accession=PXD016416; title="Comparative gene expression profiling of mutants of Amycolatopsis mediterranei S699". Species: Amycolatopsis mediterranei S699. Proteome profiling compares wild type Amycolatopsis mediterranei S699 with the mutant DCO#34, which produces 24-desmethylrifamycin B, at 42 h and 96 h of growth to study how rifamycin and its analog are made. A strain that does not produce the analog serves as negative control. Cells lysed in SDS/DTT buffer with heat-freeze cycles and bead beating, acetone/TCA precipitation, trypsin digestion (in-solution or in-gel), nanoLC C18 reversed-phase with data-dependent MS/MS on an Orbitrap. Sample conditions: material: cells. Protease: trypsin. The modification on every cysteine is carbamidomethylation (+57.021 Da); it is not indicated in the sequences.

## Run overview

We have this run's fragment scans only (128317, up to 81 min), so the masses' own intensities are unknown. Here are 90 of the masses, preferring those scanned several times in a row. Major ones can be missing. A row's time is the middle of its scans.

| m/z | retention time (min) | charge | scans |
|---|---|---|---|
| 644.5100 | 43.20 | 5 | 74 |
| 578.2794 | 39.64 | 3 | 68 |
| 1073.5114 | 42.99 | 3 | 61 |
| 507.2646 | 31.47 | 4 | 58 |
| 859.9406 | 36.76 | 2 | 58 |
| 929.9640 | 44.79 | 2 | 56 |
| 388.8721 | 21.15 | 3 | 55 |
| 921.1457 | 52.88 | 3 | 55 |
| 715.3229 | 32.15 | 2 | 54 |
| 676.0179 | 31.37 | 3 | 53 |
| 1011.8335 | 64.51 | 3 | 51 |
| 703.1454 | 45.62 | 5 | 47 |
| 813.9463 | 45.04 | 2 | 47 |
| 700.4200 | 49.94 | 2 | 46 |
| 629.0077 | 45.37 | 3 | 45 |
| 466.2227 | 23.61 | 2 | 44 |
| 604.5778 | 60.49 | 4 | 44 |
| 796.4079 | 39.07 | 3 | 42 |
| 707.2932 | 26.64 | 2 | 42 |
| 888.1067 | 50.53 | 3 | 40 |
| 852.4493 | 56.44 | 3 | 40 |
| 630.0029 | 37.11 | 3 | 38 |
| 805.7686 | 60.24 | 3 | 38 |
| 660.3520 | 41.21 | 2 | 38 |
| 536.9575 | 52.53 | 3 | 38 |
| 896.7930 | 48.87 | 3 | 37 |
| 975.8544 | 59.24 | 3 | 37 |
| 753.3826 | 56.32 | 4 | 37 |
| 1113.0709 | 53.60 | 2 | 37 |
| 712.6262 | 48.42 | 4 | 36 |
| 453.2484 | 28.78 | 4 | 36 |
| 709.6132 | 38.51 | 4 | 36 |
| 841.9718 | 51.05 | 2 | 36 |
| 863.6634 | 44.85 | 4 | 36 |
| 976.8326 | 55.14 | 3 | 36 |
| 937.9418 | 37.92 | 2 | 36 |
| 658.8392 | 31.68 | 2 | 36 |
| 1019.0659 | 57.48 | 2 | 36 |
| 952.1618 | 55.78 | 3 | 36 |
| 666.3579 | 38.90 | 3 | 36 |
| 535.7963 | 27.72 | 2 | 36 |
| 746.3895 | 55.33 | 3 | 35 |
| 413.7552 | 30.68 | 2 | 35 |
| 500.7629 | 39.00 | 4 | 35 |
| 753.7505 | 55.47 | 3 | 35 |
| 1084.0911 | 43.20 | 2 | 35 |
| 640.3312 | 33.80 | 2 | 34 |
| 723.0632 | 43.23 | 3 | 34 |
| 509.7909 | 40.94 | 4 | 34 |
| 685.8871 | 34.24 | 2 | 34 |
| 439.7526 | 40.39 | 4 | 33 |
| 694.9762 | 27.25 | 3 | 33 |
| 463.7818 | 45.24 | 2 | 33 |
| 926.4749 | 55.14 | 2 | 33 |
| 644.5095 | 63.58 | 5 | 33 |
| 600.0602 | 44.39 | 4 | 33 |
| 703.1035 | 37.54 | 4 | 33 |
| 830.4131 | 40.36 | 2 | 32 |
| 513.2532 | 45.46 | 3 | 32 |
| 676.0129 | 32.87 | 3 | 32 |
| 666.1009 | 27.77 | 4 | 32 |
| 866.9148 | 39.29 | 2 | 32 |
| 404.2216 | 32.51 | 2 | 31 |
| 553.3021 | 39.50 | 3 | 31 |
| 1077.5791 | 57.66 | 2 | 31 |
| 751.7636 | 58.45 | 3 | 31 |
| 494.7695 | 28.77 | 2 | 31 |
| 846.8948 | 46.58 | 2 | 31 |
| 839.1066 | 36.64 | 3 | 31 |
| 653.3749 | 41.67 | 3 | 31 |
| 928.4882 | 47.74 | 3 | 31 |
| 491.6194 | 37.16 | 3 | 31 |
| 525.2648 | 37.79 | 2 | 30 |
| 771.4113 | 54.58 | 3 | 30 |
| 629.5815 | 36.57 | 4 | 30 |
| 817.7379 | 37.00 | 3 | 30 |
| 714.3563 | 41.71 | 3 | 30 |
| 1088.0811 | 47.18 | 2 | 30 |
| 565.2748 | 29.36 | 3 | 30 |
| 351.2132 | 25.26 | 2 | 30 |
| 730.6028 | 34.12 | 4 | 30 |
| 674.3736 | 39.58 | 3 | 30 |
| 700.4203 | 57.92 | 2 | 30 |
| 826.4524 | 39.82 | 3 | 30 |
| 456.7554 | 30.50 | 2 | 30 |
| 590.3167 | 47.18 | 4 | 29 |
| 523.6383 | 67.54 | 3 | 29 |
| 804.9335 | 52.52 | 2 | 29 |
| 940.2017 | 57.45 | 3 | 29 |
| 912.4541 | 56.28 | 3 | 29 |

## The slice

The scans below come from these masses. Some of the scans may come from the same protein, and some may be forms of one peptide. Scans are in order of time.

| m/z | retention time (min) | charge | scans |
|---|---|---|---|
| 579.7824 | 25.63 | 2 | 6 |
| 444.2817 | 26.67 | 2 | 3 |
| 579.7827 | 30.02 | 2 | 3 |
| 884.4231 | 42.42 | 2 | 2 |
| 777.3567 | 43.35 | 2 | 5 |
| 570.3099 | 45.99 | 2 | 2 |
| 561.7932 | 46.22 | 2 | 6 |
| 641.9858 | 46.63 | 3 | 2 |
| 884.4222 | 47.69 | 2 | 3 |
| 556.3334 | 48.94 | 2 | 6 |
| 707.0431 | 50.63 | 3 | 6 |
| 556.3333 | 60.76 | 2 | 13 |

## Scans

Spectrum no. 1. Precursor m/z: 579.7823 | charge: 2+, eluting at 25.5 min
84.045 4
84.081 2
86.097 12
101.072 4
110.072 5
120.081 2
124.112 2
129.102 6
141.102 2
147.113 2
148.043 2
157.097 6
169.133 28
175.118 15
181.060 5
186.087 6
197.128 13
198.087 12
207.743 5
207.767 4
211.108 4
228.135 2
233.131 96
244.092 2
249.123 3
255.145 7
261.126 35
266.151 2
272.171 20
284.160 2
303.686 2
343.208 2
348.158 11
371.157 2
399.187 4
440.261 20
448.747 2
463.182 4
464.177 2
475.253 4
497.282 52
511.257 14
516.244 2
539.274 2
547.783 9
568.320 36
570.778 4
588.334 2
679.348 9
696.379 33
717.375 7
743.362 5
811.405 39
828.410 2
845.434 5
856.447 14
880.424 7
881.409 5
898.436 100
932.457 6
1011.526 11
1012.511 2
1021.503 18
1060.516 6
What each peak is:
ion	m/z
y1 +R	175.118
y2 +P	272.171
y3 +A	343.208
y4 +P	440.261
y5 +G	497.282
y6 +A	568.320
y7 +Q	696.379
y8 +D	811.405
y9 +S	898.436
y10 +L	1011.526
b2 +M(+15.99)L	261.126
b3 +S	348.158
b4 +D	463.182
y2-NH3	255.145
y7-NH3	679.348
y9-H2O	880.424
y9-NH3	881.409
b2-CH4SO	197.128
b3-CH4SO	284.160
b4-CH4SO	399.187
a2	233.131
prec-CH4SO++	547.783
prec-H2O++	570.778
DQ internal	244.092
PAP internal	266.151
imm Q-NH3	84.045
imm L/I	86.097
imm Q	101.072
Potential peptides:
1. M(+15.99)LSDQAGPAPR (confidence 0.99)
From: DUF5130 domain-containing protein (RAM_34985, A0A9R0P3B1)

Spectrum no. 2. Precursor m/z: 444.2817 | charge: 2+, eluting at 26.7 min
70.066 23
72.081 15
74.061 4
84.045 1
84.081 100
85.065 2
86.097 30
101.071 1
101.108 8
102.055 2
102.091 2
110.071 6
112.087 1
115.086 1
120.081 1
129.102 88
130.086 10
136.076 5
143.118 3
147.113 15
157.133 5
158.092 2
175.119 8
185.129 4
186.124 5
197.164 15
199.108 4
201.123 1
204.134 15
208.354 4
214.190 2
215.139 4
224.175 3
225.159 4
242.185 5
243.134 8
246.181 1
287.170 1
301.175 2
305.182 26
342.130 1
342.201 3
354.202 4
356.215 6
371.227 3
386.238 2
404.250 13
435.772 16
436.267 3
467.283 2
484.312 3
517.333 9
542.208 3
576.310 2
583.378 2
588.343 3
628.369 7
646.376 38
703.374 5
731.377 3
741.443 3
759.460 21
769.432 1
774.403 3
What each peak is:
ion	m/z
y1 +K	147.113
y2 +G	204.134
y3 +T	305.182
y4 +V	404.250
y5 +I	517.333
y6 +E	646.376
y7 +I	759.460
b2 +KI	242.185
b3 +E	371.227
b4 +I	484.312
b5 +V	583.378
b7 +TG	741.443
y1-H2O	129.102
y1-NH3	130.086
y2-H2O	186.124
y3-H2O	287.170
y4-H2O	386.238
y6-H2O	628.369
b2-H2O	224.175
b2-NH3	225.159
b3-NH3	354.202
b4-NH3	467.283
a1	101.108
a2	214.190
prec-NH3++	435.772
VT internal	201.123
IE-CO internal	215.139
IE internal	243.134
EIV internal	342.201
IEI internal	356.215
imm V	72.081
imm T	74.061
imm E-H2O	84.045
imm K-NH3	84.081
imm L/I	86.097
imm E	102.055
Potential peptides:
1. KIEIVTGK (confidence 0.99)
From: DUF5130 domain-containing protein (RAM_34985, A0A9R0P3B1)

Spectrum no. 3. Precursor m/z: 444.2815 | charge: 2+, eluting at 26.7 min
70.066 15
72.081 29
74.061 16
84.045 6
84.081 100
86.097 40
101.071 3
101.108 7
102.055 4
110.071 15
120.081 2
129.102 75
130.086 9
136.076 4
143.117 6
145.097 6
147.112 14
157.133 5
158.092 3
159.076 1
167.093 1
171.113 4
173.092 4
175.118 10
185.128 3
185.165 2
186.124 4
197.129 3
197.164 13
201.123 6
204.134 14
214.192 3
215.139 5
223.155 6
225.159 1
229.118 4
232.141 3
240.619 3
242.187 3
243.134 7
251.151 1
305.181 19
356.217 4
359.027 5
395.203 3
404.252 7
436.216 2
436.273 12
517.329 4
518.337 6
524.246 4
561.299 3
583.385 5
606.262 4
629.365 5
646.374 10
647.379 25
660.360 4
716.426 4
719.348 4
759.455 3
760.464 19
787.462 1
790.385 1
The same precursor as scan 2 and at about the same time. The peaks in common include scan 2's b5, y1, y2, y3, y4, y5, y6 and y7.
What each peak is:
ion	m/z
y1 +K	147.112
y2 +G	204.134
y3 +T	305.181
y4 +V	404.252
y5 +I	517.329
y6 +E	646.374
y7 +I	759.455
b2 +KI	242.187
b5 +EIV	583.385
y1-H2O	129.102
y1-NH3	130.086
y2-H2O	186.124
b2-NH3	225.159
a1	101.108
a2	214.192
IEI internal	356.217
imm V	72.081
imm T	74.061
imm E-H2O	84.045
imm K-NH3	84.081
imm L/I	86.097
imm E	102.055
Potential peptides:
1. KIEIVTGK (confidence 0.99)
From: DUF5130 domain-containing protein (RAM_34985, A0A9R0P3B1)

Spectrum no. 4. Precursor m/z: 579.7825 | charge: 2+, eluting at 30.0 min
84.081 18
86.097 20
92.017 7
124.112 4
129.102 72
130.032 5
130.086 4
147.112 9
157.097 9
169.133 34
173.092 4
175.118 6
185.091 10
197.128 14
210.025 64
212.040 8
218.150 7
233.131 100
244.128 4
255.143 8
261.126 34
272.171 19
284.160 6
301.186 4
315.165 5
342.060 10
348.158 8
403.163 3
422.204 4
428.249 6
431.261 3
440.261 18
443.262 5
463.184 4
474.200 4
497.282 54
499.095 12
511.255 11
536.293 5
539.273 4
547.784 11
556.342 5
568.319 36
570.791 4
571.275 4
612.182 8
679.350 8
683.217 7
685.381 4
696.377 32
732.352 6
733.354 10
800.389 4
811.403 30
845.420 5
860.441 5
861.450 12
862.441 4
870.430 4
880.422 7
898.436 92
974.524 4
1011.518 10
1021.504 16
Same precursor as scan 1, but 5 min later. Shared peaks include scan 1's y2, y4, y5, y6, y7, y8, y9 and y10.
What each peak is:
ion	m/z
y1 +R	175.118
y2 +P	272.171
y4 +PA	440.261
y5 +G	497.282
y6 +A	568.319
y7 +Q	696.377
y8 +D	811.403
y9 +S	898.436
y10 +L	1011.518
b2 +M(+15.99)L	261.126
b3 +S	348.158
b4 +D	463.184
y2-NH3	255.143
y7-NH3	679.350
y9-H2O	880.422
b2-CH4SO	197.128
b3-CH4SO	284.160
a2	233.131
prec-CH4SO++	547.784
imm L/I	86.097
Potential peptides:
1. M(+15.99)LSDQAGPAPR (confidence 0.99)
From: DUF5130 domain-containing protein (RAM_34985, A0A9R0P3B1)

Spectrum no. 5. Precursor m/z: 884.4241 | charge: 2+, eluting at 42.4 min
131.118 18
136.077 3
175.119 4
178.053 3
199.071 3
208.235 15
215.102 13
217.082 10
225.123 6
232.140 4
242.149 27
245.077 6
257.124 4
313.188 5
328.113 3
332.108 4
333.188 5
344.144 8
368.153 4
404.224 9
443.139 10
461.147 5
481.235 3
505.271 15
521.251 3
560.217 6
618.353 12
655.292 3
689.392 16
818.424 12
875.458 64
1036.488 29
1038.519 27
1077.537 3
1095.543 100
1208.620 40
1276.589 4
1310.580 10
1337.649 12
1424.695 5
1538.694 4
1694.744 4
What each peak is:
ion	m/z
y1 +R	175.119
y2 +G	232.140
y3 +T	333.188
y4 +A	404.224
y5 +T	505.271
y6 +L	618.353
y7 +A	689.392
y8 +E	818.424
y9 +G	875.458
y10 +Y	1038.519
y11 +G	1095.543
y12 +L	1208.620
y14 +SE	1424.695
b2 +VD	215.102
b3 +E	344.144
b5 +SE	560.217
y11-H2O	1077.537
b6-H2O	655.292
ES-H2O internal	199.071
ES internal	217.082
DE internal	245.077
DES internal	332.108
DESE internal	461.147
imm Y	136.077
Potential peptides:
1. VDESELGYGEALTATGR (confidence 0.99)
From: DUF5130 domain-containing protein (RAM_34985, A0A9R0P3B1)

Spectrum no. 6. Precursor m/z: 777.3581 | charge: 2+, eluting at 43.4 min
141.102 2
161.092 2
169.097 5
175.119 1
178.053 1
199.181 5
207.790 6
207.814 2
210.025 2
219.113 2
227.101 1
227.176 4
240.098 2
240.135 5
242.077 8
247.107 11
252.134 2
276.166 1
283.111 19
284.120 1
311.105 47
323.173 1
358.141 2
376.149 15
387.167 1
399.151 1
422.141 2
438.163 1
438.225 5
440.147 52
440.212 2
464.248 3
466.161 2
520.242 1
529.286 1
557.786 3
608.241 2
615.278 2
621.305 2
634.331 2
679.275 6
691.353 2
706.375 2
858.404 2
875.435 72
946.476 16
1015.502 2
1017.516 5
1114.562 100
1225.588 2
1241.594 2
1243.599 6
What each peak is:
ion	m/z
y1 +R	175.119
y2 +T	276.166
y5 +PFN	634.331
y6 +G	691.353
y8 +PS	875.435
y8++	438.225
y9 +A	946.476
y10 +A	1017.516
y11 +P	1114.562
y11++	557.786
y12 +E	1243.599
b2 +M(+15.99)Y	311.105
b3 +E	440.147
b5 +PA	608.241
b6 +A	679.275
y8-NH3	858.404
y12-H2O	1225.588
b2-CH4SO	247.107
b3-CH4SO	376.149
b3-H2O	422.141
b6-CH4SO	615.278
a2	283.111
PA-CO internal	141.102
PA internal	169.097
EP internal	227.101
PAA internal	240.135
Potential peptides:
1. M(+15.99)YEPAAPSGPFNTR (confidence 0.99)
From: DUF5130 domain-containing protein (RAM_34985, A0A9R0P3B1)

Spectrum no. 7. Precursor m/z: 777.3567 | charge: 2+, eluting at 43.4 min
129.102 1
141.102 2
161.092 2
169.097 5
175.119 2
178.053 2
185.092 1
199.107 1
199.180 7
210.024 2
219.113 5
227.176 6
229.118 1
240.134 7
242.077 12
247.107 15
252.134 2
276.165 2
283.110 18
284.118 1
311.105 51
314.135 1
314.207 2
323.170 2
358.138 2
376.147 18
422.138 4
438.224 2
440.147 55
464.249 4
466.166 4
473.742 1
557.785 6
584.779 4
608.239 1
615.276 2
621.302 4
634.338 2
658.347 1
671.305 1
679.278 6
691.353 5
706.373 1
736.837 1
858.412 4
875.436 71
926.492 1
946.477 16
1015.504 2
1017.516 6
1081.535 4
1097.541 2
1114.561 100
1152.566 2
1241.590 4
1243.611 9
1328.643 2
Same precursor as scan 6 and at about the same time. Recurring here: scan 6's y6, y8, y8++, y9, y10, y11, y11++ and y12.
What each peak is:
ion	m/z
y1 +R	175.119
y2 +T	276.165
y5 +PFN	634.338
y6 +G	691.353
y8 +PS	875.436
y8++	438.224
y9 +A	946.477
y9++	473.742
y10 +A	1017.516
y11 +P	1114.561
y11++	557.785
y12 +E	1243.611
b2 +M(+15.99)Y	311.105
b3 +E	440.147
b5 +PA	608.239
b6 +A	679.278
y8-NH3	858.412
y11-NH3	1097.541
b2-CH4SO	247.107
b3-H2O	422.138
b6-CH4SO	615.276
a2	283.110
PA-CO internal	141.102
PA internal	169.097
PS internal	185.092
PAA internal	240.134
Potential peptides:
1. M(+15.99)YEPAAPSGPFNTR (confidence 0.99)
From: DUF5130 domain-containing protein (RAM_34985, A0A9R0P3B1)

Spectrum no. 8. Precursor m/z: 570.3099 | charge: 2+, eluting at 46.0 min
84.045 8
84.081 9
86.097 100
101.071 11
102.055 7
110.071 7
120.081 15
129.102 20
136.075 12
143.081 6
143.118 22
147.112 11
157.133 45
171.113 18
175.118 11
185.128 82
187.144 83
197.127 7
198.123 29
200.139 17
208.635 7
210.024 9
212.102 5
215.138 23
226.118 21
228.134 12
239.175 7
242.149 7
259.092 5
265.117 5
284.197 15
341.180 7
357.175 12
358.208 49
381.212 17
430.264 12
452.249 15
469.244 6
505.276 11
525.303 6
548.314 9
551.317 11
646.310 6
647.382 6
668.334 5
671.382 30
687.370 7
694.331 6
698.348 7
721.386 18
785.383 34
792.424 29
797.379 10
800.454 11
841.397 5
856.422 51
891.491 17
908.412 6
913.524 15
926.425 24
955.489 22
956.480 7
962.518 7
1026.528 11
What each peak is:
ion	m/z
y1 +K	147.112
y3 +SF	381.212
y4 +A	452.249
y5 +V	551.317
y6 +M(+15.99)	698.348
y7 +S	785.383
y8 +A	856.422
y9 +V	955.489
y10 +A	1026.528
b2 +LA	185.128
b3 +V	284.197
y1-H2O	129.102
y7-CH4SO	721.386
y8-CH4SO	792.424
y9-CH4SO	891.491
y9-H2O++	469.244
b6-CH4SO	525.303
a2	157.133
AVA internal	242.149
imm K-NH3	84.081
imm L/I	86.097
imm F	120.081
Potential peptides:
1. LAVASM(+15.99)VASFK (confidence 0.99)
From: DUF5130 domain-containing protein (RAM_34985, A0A9R0P3B1)
Probable second peptide in the scan: TLEEYFPNK, charge 2, m/z 570.78; its peaks: b2 215.138, y3 358.208, y4 505.276, y5 668.334, y6 797.379, y7 926.425

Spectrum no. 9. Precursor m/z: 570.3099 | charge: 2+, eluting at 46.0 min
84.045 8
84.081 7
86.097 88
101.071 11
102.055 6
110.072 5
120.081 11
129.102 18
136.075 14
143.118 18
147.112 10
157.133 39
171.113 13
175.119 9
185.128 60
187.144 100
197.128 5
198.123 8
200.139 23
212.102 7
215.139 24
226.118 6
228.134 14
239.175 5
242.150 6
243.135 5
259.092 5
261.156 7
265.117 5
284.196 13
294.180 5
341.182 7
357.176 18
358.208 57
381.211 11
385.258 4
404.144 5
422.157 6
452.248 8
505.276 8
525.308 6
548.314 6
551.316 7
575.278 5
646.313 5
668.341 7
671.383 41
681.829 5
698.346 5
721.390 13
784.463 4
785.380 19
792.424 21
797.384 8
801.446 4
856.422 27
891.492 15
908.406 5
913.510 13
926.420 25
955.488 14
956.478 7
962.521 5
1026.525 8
Same precursor as scan 8 and at about the same time. The peaks in common include that scan's y3, y4, y5, y6, y7, y8, y9 and y10.
What each peak is:
ion	m/z
y1 +K	147.112
y2 +F	294.180
y3 +S	381.211
y4 +A	452.248
y5 +V	551.316
y6 +M(+15.99)	698.346
y7 +S	785.380
y8 +A	856.422
y9 +V	955.488
y10 +A	1026.525
b2 +LA	185.128
b3 +V	284.196
y1-H2O	129.102
y7-CH4SO	721.390
y8-CH4SO	792.424
y9-CH4SO	891.492
y10-CH4SO	962.521
a2	157.133
AVA internal	242.150
imm K-NH3	84.081
imm L/I	86.097
imm F	120.081
Potential peptides:
1. LAVASM(+15.99)VASFK (confidence 0.99)
From: DUF5130 domain-containing protein (RAM_34985, A0A9R0P3B1)
Probable second peptide in the scan: TLEEYFPNK, charge 2, m/z 570.78; its peaks: b2 215.139, y2 261.156, y3 358.208, y4 505.276, y5 668.341, y6 797.384, y7 926.420

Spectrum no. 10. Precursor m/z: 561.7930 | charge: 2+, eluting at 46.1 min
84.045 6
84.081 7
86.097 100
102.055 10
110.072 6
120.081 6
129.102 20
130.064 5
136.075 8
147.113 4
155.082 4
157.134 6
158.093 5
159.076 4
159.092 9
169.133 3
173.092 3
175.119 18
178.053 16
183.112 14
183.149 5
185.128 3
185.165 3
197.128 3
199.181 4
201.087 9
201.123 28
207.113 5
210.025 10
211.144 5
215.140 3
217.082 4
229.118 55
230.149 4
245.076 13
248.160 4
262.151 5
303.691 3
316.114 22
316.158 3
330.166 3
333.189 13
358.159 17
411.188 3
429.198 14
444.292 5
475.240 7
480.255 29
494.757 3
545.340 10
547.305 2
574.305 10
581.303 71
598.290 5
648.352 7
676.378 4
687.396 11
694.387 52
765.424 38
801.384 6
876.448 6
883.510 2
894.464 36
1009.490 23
What each peak is:
ion	m/z
y1 +R	175.119
y2 +S	262.151
y3 +A	333.189
y4 +F	480.255
y5 +T	581.303
y6 +L	694.387
y7 +A	765.424
y8 +E	894.464
y9 +D	1009.490
b2 +LD	229.118
b3 +E	358.159
b4 +A	429.198
y1-NH3	158.093
y3-NH3	316.158
y6-H2O	676.378
y8-H2O	876.448
b4-H2O	411.188
a2	201.123
a3	330.166
AL-CO internal	157.134
AS internal	159.076
EA-CO internal	173.092
AL internal	185.128
LT-H2O internal	197.128
EA internal	201.087
LT internal	215.140
DE-CO internal	217.082
DE internal	245.076
DEA internal	316.114
imm E-H2O	84.045
imm L/I	86.097
imm E	102.055
imm F	120.081
Potential peptides:
1. LDEALTFASR (confidence 0.99)
From: DUF5130 domain-containing protein (RAM_34985, A0A9R0P3B1)

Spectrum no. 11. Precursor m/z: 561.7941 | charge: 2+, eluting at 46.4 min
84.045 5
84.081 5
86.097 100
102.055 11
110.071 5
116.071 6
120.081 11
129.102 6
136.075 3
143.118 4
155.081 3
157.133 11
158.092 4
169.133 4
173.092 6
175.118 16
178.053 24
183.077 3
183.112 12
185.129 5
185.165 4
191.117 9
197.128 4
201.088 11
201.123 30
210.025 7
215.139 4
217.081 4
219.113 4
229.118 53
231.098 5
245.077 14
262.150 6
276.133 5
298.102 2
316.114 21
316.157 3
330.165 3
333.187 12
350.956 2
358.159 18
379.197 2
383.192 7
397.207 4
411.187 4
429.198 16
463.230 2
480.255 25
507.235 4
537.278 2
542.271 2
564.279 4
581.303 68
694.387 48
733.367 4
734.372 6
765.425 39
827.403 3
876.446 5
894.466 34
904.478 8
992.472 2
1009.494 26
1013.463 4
The same precursor as scan 10 and at about the same time. Shared peaks include scan 10's y2, y3, y4, y5, y6, y7, y8 and y9.
What each peak is:
ion	m/z
y1 +R	175.118
y2 +S	262.150
y3 +A	333.187
y4 +F	480.255
y5 +T	581.303
y6 +L	694.387
y7 +A	765.425
y8 +E	894.466
y9 +D	1009.494
b2 +LD	229.118
b3 +E	358.159
b4 +A	429.198
y1-NH3	158.092
y3-NH3	316.157
y4-NH3	463.230
y5-NH3	564.279
y9-NH3	992.472
b4-H2O	411.187
a2	201.123
a3	330.165
AL-CO internal	157.133
EA-CO internal	173.092
EA-H2O internal	183.077
AL internal	185.129
FA-CO internal	191.117
LT-H2O internal	197.128
EA internal	201.088
LT internal	215.139
DE-CO internal	217.081
FA internal	219.113
DE internal	245.077
DEA-H2O internal	298.102
DEA internal	316.114
imm E-H2O	84.045
imm L/I	86.097
imm E	102.055
imm F	120.081
Potential peptides:
1. LDEALTFASR (confidence 0.99)
From: DUF5130 domain-containing protein (RAM_34985, A0A9R0P3B1)

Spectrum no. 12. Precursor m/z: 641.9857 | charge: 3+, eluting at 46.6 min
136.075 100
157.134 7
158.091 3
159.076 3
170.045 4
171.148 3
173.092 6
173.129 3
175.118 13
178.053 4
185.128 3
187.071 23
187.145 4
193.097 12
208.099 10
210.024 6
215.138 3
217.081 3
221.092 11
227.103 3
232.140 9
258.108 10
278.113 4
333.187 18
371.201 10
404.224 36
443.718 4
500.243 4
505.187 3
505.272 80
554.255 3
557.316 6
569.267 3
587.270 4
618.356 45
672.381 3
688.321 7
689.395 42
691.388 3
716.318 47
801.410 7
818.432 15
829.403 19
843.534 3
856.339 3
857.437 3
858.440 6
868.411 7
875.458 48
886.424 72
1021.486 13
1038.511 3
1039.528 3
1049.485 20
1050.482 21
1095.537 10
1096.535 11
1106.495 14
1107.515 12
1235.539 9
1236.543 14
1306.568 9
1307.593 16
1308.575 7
Relative to scan 5, the neutral mass is about 156.10 Da heavier. The peaks in common include that scan's y4, y5, y6, y7, y8, y9, y10 and y11. Shifted by that mass: that scan's b2 to 371.201 (b3 here), b3 to 500.243 (b4 here), b5 to 716.318 (b6 here).
What each peak is:
ion	m/z
y1 +R	175.118
y2 +G	232.140
y3 +T	333.187
y4 +A	404.224
y5 +T	505.272
y6 +L	618.356
y7 +A	689.395
y8 +E	818.432
y9 +G	875.458
y10 +Y	1038.511
y11 +G	1095.537
b3 +RVD	371.201
b4 +E	500.243
b5 +S	587.270
b6 +E	716.318
b7 +L	829.403
b8 +G	886.424
b8++	443.718
b9 +Y	1049.485
b10 +G	1106.495
b11 +E	1235.539
b12 +A	1306.568
y1-NH3	158.091
y8-NH3	801.410
y9-H2O	857.437
y9-NH3	858.440
y10-NH3	1021.486
b5-H2O	569.267
b8-H2O	868.411
a6	688.321
AL-CO internal	157.134
TG internal	159.076
TA internal	173.092
AL internal	185.128
GE internal	187.071
LT-CO internal	187.145
GY-CO internal	193.097
LT internal	215.138
ES internal	217.081
GY internal	221.092
GEA internal	258.108
GYG internal	278.113
imm Y	136.075
b9 M+1	1050.482
y11 M+1	1096.535
b11 M+1	1236.543
Potential peptides:
1. RVDESELGYGEALTATGR (confidence 0.99)
From: DUF5130 domain-containing protein (RAM_34985, A0A9R0P3B1)

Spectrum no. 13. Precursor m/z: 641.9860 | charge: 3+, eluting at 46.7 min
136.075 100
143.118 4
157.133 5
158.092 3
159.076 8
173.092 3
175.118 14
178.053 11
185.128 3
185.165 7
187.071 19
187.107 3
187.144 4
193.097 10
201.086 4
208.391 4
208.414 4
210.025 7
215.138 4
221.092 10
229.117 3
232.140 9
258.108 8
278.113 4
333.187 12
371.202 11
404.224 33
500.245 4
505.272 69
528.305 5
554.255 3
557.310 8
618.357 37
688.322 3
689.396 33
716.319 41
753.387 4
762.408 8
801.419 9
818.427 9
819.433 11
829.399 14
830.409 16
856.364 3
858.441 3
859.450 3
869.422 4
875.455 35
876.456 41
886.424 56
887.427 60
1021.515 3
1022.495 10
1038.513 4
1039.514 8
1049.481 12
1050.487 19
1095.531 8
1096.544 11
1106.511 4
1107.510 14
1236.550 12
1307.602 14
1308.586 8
The same precursor as scan 12 and at about the same time. Recurring here: scan 12's y4, y5, y6, y7, y8, y9, y10 and y11.
What each peak is:
ion	m/z
y1 +R	175.118
y2 +G	232.140
y3 +T	333.187
y4 +A	404.224
y5 +T	505.272
y6 +L	618.357
y7 +A	689.396
y8 +E	818.427
y9 +G	875.455
y10 +Y	1038.513
y11 +G	1095.531
b3 +RVD	371.202
b4 +E	500.245
b6 +SE	716.319
b7 +L	829.399
b8 +G	886.424
b9 +Y	1049.481
b10 +G	1106.511
y1-NH3	158.092
y8-NH3	801.419
y9-NH3	858.441
a6	688.322
AL-CO internal	157.133
TG internal	159.076
TA internal	173.092
AL internal	185.128
GE internal	187.071
LT-CO internal	187.144
GY-CO internal	193.097
EA internal	201.086
LT internal	215.138
GY internal	221.092
GEA internal	258.108
GYG internal	278.113
imm Y	136.075
y9-NH3 M+1	859.450
b8 M+1	887.427
Potential peptides:
1. RVDESELGYGEALTATGR (confidence 0.99)
From: DUF5130 domain-containing protein (RAM_34985, A0A9R0P3B1)

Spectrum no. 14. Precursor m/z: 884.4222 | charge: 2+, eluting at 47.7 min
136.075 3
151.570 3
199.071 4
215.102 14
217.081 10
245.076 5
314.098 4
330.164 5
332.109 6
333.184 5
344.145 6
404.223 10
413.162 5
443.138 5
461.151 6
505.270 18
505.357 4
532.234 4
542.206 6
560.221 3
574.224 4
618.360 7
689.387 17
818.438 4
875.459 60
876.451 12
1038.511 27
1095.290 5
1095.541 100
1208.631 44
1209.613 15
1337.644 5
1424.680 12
The same precursor as scan 5, but 5 min later. Recurring here: scan 5's y6, y7, y8, y9, y10, y11, y12 and y14.
What each peak is:
ion	m/z
y3 +TGR	333.184
y4 +A	404.223
y5 +T	505.270
y6 +L	618.360
y7 +A	689.387
y8 +E	818.438
y9 +G	875.459
y10 +Y	1038.511
y11 +G	1095.541
y12 +L	1208.631
y13 +E	1337.644
y14 +S	1424.680
b2 +VD	215.102
b3 +E	344.145
b5 +SE	560.221
b4-H2O	413.162
b5-H2O	542.206
ES-H2O internal	199.071
ES internal	217.081
DE internal	245.076
DES-H2O internal	314.098
SEL internal	330.164
DES internal	332.109
DESE internal	461.151
imm Y	136.075
Potential peptides:
1. VDESELGYGEALTATGR (confidence 0.99)
From: DUF5130 domain-containing protein (RAM_34985, A0A9R0P3B1)

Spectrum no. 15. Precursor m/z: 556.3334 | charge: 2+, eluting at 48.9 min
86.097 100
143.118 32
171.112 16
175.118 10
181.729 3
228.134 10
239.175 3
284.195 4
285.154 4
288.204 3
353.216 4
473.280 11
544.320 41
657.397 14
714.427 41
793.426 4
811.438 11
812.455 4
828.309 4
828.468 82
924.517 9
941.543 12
What each peak is:
ion	m/z
y1 +R	175.118
y2 +L	288.204
y4 +NA	473.280
y5 +A	544.320
y6 +L	657.397
y7 +G	714.427
y8 +N	828.468
y9 +I	941.543
b2 +GL	171.112
b3 +I	284.195
y8-NH3	811.438
y9-NH3	924.517
a2	143.118
IN internal	228.134
ING internal	285.154
imm L/I	86.097
Potential peptides:
1. GLINGLANALR (confidence 0.99)
From: DUF5130 domain-containing protein (RAM_34985, A0A9R0P3B1)

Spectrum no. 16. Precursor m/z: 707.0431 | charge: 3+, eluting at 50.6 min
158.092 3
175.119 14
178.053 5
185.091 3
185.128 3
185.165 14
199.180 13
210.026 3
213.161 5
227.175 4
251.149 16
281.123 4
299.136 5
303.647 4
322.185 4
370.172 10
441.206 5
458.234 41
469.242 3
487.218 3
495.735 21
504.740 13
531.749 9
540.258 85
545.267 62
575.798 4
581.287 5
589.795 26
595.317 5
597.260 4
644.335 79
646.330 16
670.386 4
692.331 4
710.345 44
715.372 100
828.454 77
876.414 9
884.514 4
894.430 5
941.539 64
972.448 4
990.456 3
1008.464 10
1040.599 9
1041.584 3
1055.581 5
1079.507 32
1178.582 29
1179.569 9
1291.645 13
What each peak is:
ion	m/z
y1 +R	175.119
y4 +PGE	458.234
y5 +S	545.267
y6 +V	644.335
y7 +A	715.372
y8 +I	828.454
y9 +L	941.539
y10 +V	1040.599
b2 +LH	251.149
b3 +A	322.185
b6 +TTA	595.317
b7 +D	710.345
b9 +PS	894.430
b10 +N	1008.464
b10++	504.740
b11 +A	1079.507
b11++	540.258
b12 +V	1178.582
b12++	589.795
b13++ +L	646.330
y1-NH3	158.092
y4-NH3	441.206
b7-H2O	692.331
b9-H2O	876.414
b10-H2O	990.456
b10-H2O++	495.735
b11-NH3++	531.749
PS internal	185.091
IA internal	185.128
VL-CO internal	185.165
LI-CO internal	199.180
VL internal	213.161
LI internal	227.175
PSN-H2O internal	281.123
PSN internal	299.136
PSNA internal	370.172
PSNAV internal	469.242
Potential peptides:
1. LHATTADPSNAVLIAVSPGER (confidence 0.99)
From: DUF5130 domain-containing protein (RAM_34985, A0A9R0P3B1)

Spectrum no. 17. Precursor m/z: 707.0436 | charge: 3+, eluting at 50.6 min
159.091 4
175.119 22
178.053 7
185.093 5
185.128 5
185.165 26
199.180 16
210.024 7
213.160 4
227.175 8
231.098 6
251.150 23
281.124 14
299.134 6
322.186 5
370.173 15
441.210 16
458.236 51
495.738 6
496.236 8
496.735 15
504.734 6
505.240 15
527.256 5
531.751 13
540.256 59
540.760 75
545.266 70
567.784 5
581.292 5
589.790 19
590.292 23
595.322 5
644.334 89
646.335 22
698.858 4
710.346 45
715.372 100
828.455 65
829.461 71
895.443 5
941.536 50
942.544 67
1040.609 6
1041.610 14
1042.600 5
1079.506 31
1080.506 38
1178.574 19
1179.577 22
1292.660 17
Same precursor as scan 16 and at about the same time. The peaks in common include scan 16's y1, y4, y5, y6, y7, y8, y9 and y10.
What each peak is:
ion	m/z
y1 +R	175.119
y4 +PGE	458.236
y5 +S	545.266
y6 +V	644.334
y7 +A	715.372
y8 +I	828.455
y9 +L	941.536
y10 +V	1040.609
b2 +LH	251.150
b3 +A	322.186
b6 +TTA	595.322
b7 +D	710.346
b10++ +PSN	504.734
b11 +A	1079.506
b11++	540.256
b12 +V	1178.574
b12++	589.790
b13++ +L	646.335
y4-NH3	441.210
y5-H2O	527.256
b10-H2O++	495.738
b11-NH3++	531.751
PS internal	185.093
IA internal	185.128
VL-CO internal	185.165
LI-CO internal	199.180
VL internal	213.160
LI internal	227.175
PSN-H2O internal	281.124
PSN internal	299.134
PSNA internal	370.173
b11++ M+1	540.760
b12++ M+1	590.292
b11 M+1	1080.506
b12 M+1	1179.577
Potential peptides:
1. LHATTADPSNAVLIAVSPGER (confidence 0.99)
From: DUF5130 domain-containing protein (RAM_34985, A0A9R0P3B1)

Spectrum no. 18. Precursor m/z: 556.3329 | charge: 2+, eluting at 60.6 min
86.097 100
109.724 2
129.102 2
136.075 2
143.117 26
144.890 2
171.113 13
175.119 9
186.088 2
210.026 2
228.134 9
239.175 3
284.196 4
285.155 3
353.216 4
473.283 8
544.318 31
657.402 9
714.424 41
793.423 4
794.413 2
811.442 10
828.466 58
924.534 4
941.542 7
Same precursor as scan 15, but 12 min later. Shared peaks include scan 15's b3, y1, y4, y5, y6, y7, y8 and y9.
What each peak is:
ion	m/z
y1 +R	175.119
y4 +NAL	473.283
y5 +A	544.318
y6 +L	657.402
y7 +G	714.424
y8 +N	828.466
y9 +I	941.542
b2 +GL	171.113
b3 +I	284.196
y8-NH3	811.442
a2	143.117
AN internal	186.088
IN internal	228.134
ING internal	285.155
imm L/I	86.097
Potential peptides:
1. GLINGLANALR (confidence 0.99)
From: DUF5130 domain-containing protein (RAM_34985, A0A9R0P3B1)

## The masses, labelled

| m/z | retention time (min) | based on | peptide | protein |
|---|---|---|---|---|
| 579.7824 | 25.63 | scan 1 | M(+15.99)LSDQAGPAPR | DUF5130 domain-containing protein (A0A9R0P3B1) |
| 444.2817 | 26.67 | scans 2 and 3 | KIEIVTGK | DUF5130 domain-containing protein (A0A9R0P3B1) |
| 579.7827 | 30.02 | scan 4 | M(+15.99)LSDQAGPAPR | DUF5130 domain-containing protein (A0A9R0P3B1) |
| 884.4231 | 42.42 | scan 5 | VDESELGYGEALTATGR | DUF5130 domain-containing protein (A0A9R0P3B1) |
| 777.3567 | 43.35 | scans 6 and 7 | M(+15.99)YEPAAPSGPFNTR | DUF5130 domain-containing protein (A0A9R0P3B1) |
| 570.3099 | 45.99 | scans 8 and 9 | LAVASM(+15.99)VASFK | DUF5130 domain-containing protein (A0A9R0P3B1) |
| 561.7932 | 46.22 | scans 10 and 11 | LDEALTFASR | DUF5130 domain-containing protein (A0A9R0P3B1) |
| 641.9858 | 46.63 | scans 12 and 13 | RVDESELGYGEALTATGR | DUF5130 domain-containing protein (A0A9R0P3B1) |
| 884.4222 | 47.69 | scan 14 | VDESELGYGEALTATGR | DUF5130 domain-containing protein (A0A9R0P3B1) |
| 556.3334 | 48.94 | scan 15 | GLINGLANALR | DUF5130 domain-containing protein (A0A9R0P3B1) |
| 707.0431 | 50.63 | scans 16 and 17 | LHATTADPSNAVLIAVSPGER | DUF5130 domain-containing protein (A0A9R0P3B1) |
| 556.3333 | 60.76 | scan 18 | GLINGLANALR | DUF5130 domain-containing protein (A0A9R0P3B1) |

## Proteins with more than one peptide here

- Scans 1, 2, 3, 4, 5, 6, 7, 8, 9, 10, 11, 12, 13, 14, 15, 16, 17 and 18: 9 peptides of DUF5130 domain-containing protein (RAM_34985, A0A9R0P3B1). These scans cover residues 9-26, 32-45, 50-59, 83-111, 124-134 and 141-162 of its 162 residues.